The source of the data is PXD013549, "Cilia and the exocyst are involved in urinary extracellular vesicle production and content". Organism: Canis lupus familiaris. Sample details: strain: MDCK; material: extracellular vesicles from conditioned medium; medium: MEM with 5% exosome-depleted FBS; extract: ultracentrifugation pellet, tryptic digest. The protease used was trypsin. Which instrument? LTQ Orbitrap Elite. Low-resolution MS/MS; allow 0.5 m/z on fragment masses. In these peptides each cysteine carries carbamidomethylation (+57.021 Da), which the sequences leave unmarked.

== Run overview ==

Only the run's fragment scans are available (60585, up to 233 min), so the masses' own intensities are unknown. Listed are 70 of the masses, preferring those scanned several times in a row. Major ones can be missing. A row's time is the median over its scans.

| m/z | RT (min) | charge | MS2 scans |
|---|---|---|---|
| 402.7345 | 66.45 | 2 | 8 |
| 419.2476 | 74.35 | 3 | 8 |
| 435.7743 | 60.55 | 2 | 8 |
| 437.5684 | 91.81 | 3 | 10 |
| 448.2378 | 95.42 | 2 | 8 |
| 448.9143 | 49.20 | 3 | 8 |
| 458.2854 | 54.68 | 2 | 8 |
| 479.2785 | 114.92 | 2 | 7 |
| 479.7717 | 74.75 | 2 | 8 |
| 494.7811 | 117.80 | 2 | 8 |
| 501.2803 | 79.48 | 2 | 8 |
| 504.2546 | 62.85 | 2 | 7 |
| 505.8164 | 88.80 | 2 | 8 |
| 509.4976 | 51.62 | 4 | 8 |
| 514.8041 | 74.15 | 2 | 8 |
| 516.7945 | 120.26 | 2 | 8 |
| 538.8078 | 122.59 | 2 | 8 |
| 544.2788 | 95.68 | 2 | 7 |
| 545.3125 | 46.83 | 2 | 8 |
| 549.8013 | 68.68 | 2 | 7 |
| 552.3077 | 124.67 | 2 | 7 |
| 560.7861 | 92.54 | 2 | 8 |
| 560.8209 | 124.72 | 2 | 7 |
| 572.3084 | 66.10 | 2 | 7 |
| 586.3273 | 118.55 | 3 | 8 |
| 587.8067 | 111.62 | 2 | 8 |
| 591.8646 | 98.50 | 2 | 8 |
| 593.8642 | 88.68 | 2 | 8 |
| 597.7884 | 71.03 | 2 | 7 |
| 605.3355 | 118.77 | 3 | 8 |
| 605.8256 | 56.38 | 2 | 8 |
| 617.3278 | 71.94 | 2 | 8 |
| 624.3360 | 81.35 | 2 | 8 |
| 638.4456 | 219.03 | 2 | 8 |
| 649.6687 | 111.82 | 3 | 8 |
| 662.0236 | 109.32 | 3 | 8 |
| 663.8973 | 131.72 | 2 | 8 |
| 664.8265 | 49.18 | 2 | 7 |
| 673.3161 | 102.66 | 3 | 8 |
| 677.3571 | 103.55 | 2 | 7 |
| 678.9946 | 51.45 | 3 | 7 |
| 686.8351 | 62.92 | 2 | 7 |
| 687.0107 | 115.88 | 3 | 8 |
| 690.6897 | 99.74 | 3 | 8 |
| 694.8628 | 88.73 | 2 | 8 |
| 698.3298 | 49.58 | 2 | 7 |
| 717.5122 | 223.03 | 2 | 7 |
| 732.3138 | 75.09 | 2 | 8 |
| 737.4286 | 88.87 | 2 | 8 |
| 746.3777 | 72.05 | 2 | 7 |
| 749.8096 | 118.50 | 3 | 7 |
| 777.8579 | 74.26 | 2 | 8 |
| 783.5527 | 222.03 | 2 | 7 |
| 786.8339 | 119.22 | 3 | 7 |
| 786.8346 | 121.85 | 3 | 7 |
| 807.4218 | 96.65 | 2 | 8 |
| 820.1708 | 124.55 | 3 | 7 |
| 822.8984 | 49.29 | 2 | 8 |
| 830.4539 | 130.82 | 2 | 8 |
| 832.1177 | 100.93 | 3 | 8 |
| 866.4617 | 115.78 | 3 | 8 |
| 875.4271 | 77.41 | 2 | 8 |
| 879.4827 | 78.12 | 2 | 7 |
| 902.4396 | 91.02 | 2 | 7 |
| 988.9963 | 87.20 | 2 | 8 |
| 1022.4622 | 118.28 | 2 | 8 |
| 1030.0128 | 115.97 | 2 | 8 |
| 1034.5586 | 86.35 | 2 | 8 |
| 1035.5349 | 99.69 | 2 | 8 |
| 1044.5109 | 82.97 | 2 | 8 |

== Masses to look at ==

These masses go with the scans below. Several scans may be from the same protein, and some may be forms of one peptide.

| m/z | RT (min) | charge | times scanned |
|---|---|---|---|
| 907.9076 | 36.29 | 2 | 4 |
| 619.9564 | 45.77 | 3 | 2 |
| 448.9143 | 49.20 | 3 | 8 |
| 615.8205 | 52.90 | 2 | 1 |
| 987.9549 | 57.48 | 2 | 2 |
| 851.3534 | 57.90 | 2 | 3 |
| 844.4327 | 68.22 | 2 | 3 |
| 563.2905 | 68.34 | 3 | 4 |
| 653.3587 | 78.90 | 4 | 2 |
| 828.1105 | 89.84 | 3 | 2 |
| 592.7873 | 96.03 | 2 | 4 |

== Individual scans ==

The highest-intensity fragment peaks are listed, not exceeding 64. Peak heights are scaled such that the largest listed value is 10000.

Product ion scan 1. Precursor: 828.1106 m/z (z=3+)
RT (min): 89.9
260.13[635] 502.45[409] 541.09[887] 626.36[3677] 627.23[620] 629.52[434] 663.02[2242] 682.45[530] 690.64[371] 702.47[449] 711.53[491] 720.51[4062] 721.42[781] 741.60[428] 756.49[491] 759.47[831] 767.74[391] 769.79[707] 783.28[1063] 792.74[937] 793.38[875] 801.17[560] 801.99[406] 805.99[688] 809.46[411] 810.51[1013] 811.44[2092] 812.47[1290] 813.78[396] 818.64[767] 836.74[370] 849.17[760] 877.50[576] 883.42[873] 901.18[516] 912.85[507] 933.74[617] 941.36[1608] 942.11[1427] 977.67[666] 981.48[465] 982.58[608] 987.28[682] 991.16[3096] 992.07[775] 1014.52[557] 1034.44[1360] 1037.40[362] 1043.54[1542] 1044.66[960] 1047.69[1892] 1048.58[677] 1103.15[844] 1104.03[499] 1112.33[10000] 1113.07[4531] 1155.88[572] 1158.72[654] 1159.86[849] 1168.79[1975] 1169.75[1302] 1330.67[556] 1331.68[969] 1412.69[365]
Sequence: IVSRPEELREDDVGTGAGVLEIK - very high, 99%
Fragment matches: 260.13 y2 | 502.45 y4 | 1043.54 y11 | 1158.72 y12 | 836.74 y16^2+ | 901.18 y17^2+ | 682.45 b6 | 811.44 b7 | 541.09 b9^2+ | 663.02 b11^2+ | 720.51 b12^2+ | 849.17 b15^2+ | 877.50 b16^2+ | 941.36 b18^2+ | 991.16 b19^2+ | 1047.69 b20^2+ | 1112.33 b21^2+ | 1168.79 b22^2+ | 793.38 b7-H2O | 1103.15 b21-H2O^2+ | 1159.86 b22-H2O^2+ | 812.47 b7 13C | 1044.66 y11 13C

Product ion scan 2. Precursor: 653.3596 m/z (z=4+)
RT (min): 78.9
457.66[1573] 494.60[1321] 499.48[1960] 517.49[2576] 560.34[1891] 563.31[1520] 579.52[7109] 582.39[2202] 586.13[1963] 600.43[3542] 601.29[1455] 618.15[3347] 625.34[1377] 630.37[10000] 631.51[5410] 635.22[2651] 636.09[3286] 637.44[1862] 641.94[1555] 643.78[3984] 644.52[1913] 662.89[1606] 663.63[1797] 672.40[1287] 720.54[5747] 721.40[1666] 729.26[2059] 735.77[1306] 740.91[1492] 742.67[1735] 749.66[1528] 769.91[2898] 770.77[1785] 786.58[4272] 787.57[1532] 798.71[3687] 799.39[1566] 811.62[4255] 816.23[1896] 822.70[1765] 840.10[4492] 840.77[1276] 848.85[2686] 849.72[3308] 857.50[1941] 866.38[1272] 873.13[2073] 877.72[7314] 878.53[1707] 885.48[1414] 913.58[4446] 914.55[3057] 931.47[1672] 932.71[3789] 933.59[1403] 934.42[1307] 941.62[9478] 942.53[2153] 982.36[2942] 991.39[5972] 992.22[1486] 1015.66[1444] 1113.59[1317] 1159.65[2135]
Compared with scan 1, this peptide measures about 128.10 Da heavier. Recurring here: that scan's b7, b11^2+, b12^2+, b16^2+, b18^2+ and b19^2+. Moved by the same mass: scan 1's y4 to 630.37 (y5 here).
Sequence: IVSRPEELREDDVGTGAGVLEIKK - very high, 99%
Fragment matches: 517.49 y4 | 630.37 y5 | 786.58 y7 | 857.50 y8 | 1015.66 y10 | 563.31 y16^3+ | 811.62 b7 | 662.89 b11^2+ | 720.54 b12^2+ | 769.91 b13^2+ | 798.71 b14^2+ | 877.72 b16^2+ | 941.62 b18^2+ | 991.39 b19^2+ | 932.71 b18-H2O^2+ | 643.78 y13^2+ or y18^3+ | 631.51 y5 13C | 787.57 y7 13C

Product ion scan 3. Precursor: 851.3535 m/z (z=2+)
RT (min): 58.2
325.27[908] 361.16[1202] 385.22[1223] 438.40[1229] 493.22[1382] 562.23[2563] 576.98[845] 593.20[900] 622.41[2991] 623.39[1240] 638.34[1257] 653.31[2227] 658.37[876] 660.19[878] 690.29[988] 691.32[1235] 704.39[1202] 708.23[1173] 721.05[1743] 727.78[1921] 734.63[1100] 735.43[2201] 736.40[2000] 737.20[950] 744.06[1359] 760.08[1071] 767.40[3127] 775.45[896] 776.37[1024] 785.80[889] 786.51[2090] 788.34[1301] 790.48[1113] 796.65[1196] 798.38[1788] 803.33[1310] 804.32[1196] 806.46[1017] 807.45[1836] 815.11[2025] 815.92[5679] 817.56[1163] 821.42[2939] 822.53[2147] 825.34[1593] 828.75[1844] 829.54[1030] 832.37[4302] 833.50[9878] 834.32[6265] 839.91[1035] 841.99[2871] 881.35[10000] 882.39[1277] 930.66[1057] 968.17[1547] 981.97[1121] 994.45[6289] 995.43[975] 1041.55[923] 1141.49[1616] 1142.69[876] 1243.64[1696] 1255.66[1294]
Sequence: TETDNFINNCCGTR - very high, 99%
Fragment matches: 493.22 y4 | 653.31 y5 | 767.40 y6 | 881.35 y7 | 994.45 y8 | 1141.49 y9 | 1255.66 y10 | 708.23 b6 | 821.42 b7 | 690.29 b6-H2O | 691.32 b6-NH3 | 803.33 b7-H2O | 882.39 y7 13C | 995.43 y8 13C

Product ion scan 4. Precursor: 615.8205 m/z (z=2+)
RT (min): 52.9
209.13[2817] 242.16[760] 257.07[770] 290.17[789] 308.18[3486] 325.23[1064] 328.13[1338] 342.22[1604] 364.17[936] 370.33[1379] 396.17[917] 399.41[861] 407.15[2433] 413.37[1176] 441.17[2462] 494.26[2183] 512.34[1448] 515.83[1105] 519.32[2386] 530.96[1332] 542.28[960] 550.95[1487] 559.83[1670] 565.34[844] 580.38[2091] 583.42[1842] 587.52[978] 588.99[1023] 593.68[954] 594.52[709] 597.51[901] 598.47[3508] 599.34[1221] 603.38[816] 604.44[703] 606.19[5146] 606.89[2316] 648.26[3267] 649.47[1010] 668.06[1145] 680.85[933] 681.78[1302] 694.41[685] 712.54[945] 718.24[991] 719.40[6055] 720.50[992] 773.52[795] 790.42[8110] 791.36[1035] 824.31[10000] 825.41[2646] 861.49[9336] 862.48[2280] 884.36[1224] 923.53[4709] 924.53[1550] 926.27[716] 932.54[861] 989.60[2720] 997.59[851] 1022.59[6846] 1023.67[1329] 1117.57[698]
Sequence: LGAGAAAAEGDLSK - very high, 99%
Fragment matches: 519.32 y5 | 648.26 y6 | 719.40 y7 | 790.42 y8 | 861.49 y9 | 932.54 y10 | 989.60 y11 | 530.96 y12^2+ | 1117.57 y13 | 242.16 b3 | 370.33 b5 | 441.17 b6 | 512.34 b7 | 583.42 b8 | 712.54 b9 | 884.36 b11 | 997.59 b12 | 773.52 y8-NH3 | 494.26 b7-H2O | 565.34 b8-H2O | 694.41 b9-H2O | 342.22 a5 | 413.37 a6 | 606.89 precursor-H2O^2+ | 720.50 y7 13C | 791.36 y8 13C | 862.48 y9 13C

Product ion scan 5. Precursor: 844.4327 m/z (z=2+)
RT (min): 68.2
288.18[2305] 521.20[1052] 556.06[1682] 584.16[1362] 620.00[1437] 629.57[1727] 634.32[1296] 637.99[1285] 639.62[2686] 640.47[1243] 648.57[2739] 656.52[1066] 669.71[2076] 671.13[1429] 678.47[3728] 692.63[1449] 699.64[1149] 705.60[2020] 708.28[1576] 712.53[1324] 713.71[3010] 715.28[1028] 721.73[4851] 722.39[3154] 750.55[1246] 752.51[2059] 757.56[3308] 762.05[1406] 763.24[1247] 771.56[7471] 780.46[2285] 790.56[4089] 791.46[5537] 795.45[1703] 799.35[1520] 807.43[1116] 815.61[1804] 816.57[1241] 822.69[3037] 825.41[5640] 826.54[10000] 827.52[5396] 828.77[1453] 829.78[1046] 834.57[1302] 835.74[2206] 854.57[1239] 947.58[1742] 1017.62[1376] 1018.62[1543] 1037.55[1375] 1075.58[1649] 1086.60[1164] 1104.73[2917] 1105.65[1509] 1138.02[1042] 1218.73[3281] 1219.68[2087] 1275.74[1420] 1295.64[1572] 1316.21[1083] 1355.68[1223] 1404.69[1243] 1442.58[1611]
Sequence: NAFHNSPLREEFVK - very high, 99%
Fragment matches: 807.43 y6 | 1017.62 y8 | 1104.73 y9 | 1218.73 y10 | 1355.68 y11 | 678.47 y11^2+ | 584.16 b5 | 671.13 b6 | 1037.55 b9 | 1295.64 b11 | 1442.58 b12 | 721.73 b12^2+ | 771.56 b13^2+ | 634.32 y5-NH3 | 1086.60 y9-H2O | 835.74 precursor-H2O^2+ | 1105.65 y9 13C | 1219.68 y10 13C

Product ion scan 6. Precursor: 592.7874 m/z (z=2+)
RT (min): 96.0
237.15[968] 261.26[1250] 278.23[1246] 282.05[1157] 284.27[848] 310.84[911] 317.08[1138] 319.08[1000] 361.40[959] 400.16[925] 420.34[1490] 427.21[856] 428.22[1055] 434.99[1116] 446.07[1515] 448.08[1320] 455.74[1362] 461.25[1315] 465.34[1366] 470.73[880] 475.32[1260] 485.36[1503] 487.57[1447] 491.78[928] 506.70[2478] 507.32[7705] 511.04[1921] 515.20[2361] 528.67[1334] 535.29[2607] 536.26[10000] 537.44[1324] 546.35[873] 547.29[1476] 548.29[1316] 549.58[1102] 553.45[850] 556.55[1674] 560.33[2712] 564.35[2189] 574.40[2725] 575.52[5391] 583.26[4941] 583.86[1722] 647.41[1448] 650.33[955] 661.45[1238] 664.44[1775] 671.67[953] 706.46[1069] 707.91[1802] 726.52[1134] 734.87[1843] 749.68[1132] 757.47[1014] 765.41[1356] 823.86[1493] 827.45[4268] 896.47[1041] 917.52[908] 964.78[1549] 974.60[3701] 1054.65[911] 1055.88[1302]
Sequence: IPFYEDICK - very high, 99%
Fragment matches: 420.34 y3 | 535.29 y4 | 664.44 y5 | 827.45 y6 | 974.60 y7 | 536.26 y8^2+ | 650.33 b5 | 765.41 b6 | 647.41 y5-NH3 | 583.86 precursor-H2O^2+

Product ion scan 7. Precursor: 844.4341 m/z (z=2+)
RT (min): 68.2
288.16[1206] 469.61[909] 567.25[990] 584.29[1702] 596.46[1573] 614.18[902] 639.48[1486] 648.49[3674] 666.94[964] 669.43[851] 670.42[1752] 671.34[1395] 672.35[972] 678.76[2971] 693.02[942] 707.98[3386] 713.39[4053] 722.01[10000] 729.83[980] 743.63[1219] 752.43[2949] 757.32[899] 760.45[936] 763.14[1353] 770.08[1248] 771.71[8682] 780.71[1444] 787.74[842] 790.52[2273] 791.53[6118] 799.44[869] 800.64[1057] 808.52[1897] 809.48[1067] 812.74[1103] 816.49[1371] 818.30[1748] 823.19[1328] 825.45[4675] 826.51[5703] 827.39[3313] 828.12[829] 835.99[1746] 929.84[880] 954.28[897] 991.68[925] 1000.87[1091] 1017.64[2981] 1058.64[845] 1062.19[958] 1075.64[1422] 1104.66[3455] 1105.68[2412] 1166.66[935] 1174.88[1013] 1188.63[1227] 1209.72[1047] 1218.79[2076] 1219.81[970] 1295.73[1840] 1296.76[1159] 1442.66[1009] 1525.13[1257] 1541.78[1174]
The same precursor as scan 5 and at about the same time. The peaks in common include that scan's b6, b11, b12, b12^2+, b13^2+, y8, y9 and y10.
Sequence: NAFHNSPLREEFVK - very high, 99%
Fragment matches: 1017.64 y8 | 1104.66 y9 | 1218.79 y10 | 787.74 y13^2+ | 584.29 b5 | 671.34 b6 | 1166.66 b10 | 1295.73 b11 | 648.49 b11^2+ | 1442.66 b12 | 722.01 b12^2+ | 1541.78 b13 | 771.71 b13^2+ | 790.52 y6-NH3 | 567.25 b5-NH3 | 1105.68 y9 13C | 1219.81 y10 13C | 1296.76 b11 13C

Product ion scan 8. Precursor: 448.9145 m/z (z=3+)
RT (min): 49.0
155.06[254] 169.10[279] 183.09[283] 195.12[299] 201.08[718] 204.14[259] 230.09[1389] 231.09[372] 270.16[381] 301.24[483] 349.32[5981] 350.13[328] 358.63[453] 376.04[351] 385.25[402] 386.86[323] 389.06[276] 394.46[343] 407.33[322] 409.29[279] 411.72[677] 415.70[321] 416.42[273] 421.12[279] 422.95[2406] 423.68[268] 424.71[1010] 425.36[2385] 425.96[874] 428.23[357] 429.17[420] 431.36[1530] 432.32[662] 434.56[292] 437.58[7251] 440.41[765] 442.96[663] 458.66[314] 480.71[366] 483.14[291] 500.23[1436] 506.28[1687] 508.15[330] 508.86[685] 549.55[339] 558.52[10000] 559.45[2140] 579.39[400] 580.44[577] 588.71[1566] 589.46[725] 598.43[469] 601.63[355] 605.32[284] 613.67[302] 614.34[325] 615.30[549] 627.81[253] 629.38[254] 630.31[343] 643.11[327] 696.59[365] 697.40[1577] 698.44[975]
Sequence: HFSKTNELLQK - moderate, 80%
Fragment matches: 630.31 y5 | 500.23 b4 | 422.95 b7^2+ | 697.40 b6-H2O | 349.32 b6-H2O^2+

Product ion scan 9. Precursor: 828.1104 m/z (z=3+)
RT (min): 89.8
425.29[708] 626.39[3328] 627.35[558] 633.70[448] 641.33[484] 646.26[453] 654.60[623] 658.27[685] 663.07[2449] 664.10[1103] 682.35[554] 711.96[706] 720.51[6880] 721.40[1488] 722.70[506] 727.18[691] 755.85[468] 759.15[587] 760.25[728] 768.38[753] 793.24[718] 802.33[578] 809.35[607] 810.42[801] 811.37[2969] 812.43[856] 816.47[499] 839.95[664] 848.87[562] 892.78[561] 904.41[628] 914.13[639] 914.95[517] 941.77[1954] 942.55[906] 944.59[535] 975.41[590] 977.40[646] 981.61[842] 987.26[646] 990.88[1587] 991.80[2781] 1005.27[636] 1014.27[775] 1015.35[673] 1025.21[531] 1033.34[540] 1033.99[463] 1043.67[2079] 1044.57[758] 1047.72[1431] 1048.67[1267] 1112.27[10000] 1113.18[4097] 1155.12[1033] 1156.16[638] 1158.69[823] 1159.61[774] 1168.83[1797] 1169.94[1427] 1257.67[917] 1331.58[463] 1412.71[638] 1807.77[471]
Same precursor as scan 1 and at about the same time. Recurring here: scan 1's b15^2+, b18^2+, b19^2+, b20^2+, b21^2+, b22^2+, y11 and y12.
Sequence: IVSRPEELREDDVGTGAGVLEIK - very high, 99%
Fragment matches: 658.27 y6 | 944.59 y10 | 1043.67 y11 | 1158.69 y12 | 1014.27 y19^2+ | 682.35 b6 | 811.37 b7 | 663.07 b11^2+ | 720.51 b12^2+ | 848.87 b15^2+ | 941.77 b18^2+ | 990.88 b19^2+ | 1047.72 b20^2+ | 1112.27 b21^2+ | 1168.83 b22^2+ | 641.33 y6-NH3 | 839.95 b15-H2O^2+ | 812.43 b7 13C | 1044.57 y11 13C

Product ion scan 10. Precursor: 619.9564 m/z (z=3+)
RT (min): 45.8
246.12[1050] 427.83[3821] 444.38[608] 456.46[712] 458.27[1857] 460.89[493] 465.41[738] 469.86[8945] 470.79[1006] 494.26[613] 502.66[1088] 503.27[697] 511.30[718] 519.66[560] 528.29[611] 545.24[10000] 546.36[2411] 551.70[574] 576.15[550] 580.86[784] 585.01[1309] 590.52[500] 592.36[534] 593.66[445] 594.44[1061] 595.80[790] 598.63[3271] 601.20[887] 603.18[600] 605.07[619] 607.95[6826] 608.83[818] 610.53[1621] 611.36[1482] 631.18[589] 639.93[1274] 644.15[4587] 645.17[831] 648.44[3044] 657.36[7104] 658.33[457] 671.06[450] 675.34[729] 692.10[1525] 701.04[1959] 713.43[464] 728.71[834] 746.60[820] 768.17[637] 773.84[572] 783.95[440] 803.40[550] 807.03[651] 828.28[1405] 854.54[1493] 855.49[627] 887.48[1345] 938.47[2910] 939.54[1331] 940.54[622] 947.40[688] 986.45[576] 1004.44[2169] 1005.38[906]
Sequence: RDACQGDSGGPLVSPDAR - very high, 99%
Fragment matches: 246.12 y2 | 458.27 y4 | 545.24 y5 | 644.15 y6 | 854.54 y8 | 427.83 y8^2+ | 456.46 y9^2+ | 503.27 b4 | 631.18 b5 | 803.40 b7 | 947.40 b9 | 1004.44 b10 | 502.66 b10^2+ | 607.95 b12^2+ | 657.36 b13^2+ | 701.04 b14^2+ | 807.03 b16^2+ | 648.44 b13-H2O^2+ | 546.36 y5 13C | 645.17 y6 13C | 855.49 y8 13C | 1005.38 b10 13C

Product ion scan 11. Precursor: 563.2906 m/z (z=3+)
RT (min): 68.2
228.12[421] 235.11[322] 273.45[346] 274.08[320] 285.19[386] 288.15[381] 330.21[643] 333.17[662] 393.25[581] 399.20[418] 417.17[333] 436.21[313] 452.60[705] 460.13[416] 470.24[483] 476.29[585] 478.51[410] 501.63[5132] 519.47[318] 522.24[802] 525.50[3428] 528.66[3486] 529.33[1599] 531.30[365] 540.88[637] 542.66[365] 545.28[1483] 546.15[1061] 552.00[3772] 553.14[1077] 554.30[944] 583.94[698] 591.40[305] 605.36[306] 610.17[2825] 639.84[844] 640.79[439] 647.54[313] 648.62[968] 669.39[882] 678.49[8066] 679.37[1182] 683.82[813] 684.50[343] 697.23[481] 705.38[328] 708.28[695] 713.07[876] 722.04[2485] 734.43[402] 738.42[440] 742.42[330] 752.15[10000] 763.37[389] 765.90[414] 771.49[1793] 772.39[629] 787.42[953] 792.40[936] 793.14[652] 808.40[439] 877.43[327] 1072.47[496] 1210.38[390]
Same neutral mass as scan 5, in a different charge state and at about the same time. Recurring here: scan 5's b12^2+, b13^2+ and y11^2+.
Sequence: NAFHNSPLREEFVK - very high, 99%
Fragment matches: 393.25 y3 | 522.24 y4 | 610.17 y10^2+ | 678.49 y11^2+ | 752.15 y12^2+ | 501.63 y12^3+ | 787.42 y13^2+ | 525.50 y13^3+ | 333.17 b3 | 470.24 b4 | 583.94 b10^2+ | 648.62 b11^2+ | 722.04 b12^2+ | 771.49 b13^2+ | 669.39 y11-H2O^2+ | 713.07 b12-H2O^2+

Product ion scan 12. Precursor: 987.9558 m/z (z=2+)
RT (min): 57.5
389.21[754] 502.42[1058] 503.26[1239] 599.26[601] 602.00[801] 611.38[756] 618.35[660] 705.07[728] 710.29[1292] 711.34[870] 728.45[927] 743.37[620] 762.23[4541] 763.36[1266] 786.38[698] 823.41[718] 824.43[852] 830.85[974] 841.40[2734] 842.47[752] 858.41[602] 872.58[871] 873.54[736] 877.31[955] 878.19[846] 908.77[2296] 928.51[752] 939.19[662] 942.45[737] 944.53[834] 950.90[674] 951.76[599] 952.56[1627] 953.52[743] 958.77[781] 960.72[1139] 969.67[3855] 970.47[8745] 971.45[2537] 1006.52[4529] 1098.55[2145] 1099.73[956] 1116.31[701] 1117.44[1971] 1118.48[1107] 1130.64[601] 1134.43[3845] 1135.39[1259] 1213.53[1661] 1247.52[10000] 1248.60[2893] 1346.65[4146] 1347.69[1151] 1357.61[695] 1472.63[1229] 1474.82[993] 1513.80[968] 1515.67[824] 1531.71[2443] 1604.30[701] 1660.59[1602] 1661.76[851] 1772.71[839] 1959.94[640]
Sequence: ASGVEGQVLQEDGSDGGGGAGK - very high, 99%
Fragment matches: 389.21 y5 | 503.26 y7 | 618.35 y8 | 762.23 y10 | 877.31 y11 | 1006.52 y12 | 1134.43 y13 | 1247.52 y14 | 1346.65 y15 | 1474.82 y16 | 1531.71 y17 | 1660.59 y18 | 830.85 y18^2+ | 908.77 y20^2+ | 728.45 b8 | 841.40 b9 | 969.67 b10 | 1098.55 b11 | 1213.53 b12 | 1357.61 b14 | 1472.63 b15 | 1116.31 y13-H2O | 1117.44 y13-NH3 | 611.38 b7-H2O | 710.29 b8-H2O | 823.41 b9-H2O | 824.43 b9-NH3 | 952.56 y21^2+ or b10-NH3 | 763.36 y10 13C | 842.47 b9 13C | 1099.73 b11 13C | 1118.48 y13-NH3 13C | 1135.39 y13 13C | 1248.60 y14 13C | 1347.69 y15 13C | 1661.76 y18 13C

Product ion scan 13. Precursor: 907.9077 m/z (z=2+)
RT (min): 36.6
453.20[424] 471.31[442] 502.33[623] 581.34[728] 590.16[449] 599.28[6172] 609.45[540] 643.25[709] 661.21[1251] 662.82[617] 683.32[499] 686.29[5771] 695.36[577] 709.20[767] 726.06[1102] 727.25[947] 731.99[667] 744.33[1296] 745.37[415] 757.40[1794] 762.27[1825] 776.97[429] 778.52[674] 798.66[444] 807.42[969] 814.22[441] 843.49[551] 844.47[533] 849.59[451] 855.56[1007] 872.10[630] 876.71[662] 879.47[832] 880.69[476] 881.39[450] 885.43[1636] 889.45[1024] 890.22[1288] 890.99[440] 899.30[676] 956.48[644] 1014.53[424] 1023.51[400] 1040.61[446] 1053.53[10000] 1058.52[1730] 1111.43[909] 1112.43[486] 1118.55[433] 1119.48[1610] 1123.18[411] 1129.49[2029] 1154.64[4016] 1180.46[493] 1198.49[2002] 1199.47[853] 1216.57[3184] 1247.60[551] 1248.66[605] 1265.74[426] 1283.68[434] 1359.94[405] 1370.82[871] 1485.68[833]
Sequence: SNQDSETPAQASPPEEK - very high, 99%
Fragment matches: 502.33 y4 | 599.28 y5 | 686.29 y6 | 757.40 y7 | 885.43 y8 | 956.48 y9 | 1053.53 y10 | 1154.64 y11 | 1283.68 y12 | 1370.82 y13 | 1485.68 y14 | 807.42 y15^2+ | 661.21 b6 | 762.27 b7 | 1058.52 b10 | 1129.49 b11 | 1216.57 b12 | 581.34 y5-H2O | 855.56 y16-H2O^2+ | 643.25 b6-H2O | 744.33 b7-H2O | 1111.43 b11-H2O | 1198.49 b12-H2O

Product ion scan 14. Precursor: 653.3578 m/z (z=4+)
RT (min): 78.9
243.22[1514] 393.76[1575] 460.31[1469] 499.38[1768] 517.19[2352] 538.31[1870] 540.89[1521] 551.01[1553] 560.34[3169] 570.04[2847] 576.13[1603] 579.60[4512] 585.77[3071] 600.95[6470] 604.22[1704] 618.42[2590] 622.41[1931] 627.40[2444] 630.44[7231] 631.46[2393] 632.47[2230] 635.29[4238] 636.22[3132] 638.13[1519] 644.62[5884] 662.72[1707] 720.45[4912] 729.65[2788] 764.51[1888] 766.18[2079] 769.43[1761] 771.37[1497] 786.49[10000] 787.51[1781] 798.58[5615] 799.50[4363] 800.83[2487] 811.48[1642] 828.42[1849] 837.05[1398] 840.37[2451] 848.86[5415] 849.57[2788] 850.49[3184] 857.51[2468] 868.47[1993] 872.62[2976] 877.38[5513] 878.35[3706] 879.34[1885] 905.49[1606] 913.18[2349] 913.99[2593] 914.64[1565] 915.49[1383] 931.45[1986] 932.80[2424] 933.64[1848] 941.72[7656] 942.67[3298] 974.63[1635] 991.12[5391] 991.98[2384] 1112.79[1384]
Same precursor as scan 2 and at about the same time. Shared peaks include scan 2's b14^2+, b16^2+, b18^2+, b19^2+, y4, y5, y7 and y8.
Sequence: IVSRPEELREDDVGTGAGVLEIKK - very high, 99%
Fragment matches: 517.19 y4 | 630.44 y5 | 729.65 y6 | 786.49 y7 | 393.76 y7^2+ | 857.51 y8 | 914.64 y9 | 766.18 y15^2+ | 600.95 y17^3+ | 771.37 y21^3+ | 811.48 b7 | 540.89 b9^2+ | 720.45 b12^2+ | 798.58 b14^2+ | 848.86 b15^2+ | 877.38 b16^2+ | 913.18 b17^2+ | 941.72 b18^2+ | 991.12 b19^2+ | 868.47 b16-H2O^2+ | 631.46 y5 13C | 787.51 y7 13C

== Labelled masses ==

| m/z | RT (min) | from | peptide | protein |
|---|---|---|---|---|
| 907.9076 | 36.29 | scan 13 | SNQDSETPAQASPPEEK | ARHGAP27 |
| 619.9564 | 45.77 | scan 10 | RDACQGDSGGPLVSPDAR | Transmembrane protease serine (A0A8P0N5S4) |
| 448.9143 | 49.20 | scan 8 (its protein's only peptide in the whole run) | HFSKTNELLQK (uncertain) | UNG, if the peptide is right (rests on one peptide) |
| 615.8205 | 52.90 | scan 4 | LGAGAAAAEGDLSK | ARHGAP27 |
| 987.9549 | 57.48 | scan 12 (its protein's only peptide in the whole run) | ASGVEGQVLQEDGSDGGGGAGK | CCDC80 (rests on one peptide) |
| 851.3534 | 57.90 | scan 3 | TETDNFINNCCGTR | Transmembrane protease serine (A0A8P0N5S4) |
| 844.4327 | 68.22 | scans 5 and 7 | NAFHNSPLREEFVK | Transmembrane protease serine (A0A8P0N5S4) |
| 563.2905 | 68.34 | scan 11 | NAFHNSPLREEFVK | Transmembrane protease serine (A0A8P0N5S4) |
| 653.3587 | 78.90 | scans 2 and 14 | IVSRPEELREDDVGTGAGVLEIKK | CCT3 |
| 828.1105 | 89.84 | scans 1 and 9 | IVSRPEELREDDVGTGAGVLEIK | CCT3 |
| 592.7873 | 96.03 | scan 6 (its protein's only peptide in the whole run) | IPFYEDICK | SERINC5 (rests on one peptide) |

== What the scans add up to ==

- Scans 1, 2, 9 and 14: 2 peptides of T-complex protein 1 subunit gamma (CCT3, A0A8C0T730). These scans cover residues 331-354 of its 545 residues.
- Scans 3, 5, 7, 10 and 11: 3 peptides of Transmembrane protease serine (LOC482176, A0A8P0N5S4). These scans cover residues 88-101, 167-180 and 365-382 of its 431 residues.
- Scans 4 and 13: 2 peptides of Rho GTPase activating protein 27 (ARHGAP27, A0A8I3MYE5). These scans cover residues 654-670 and 824-837 of its 1060 residues.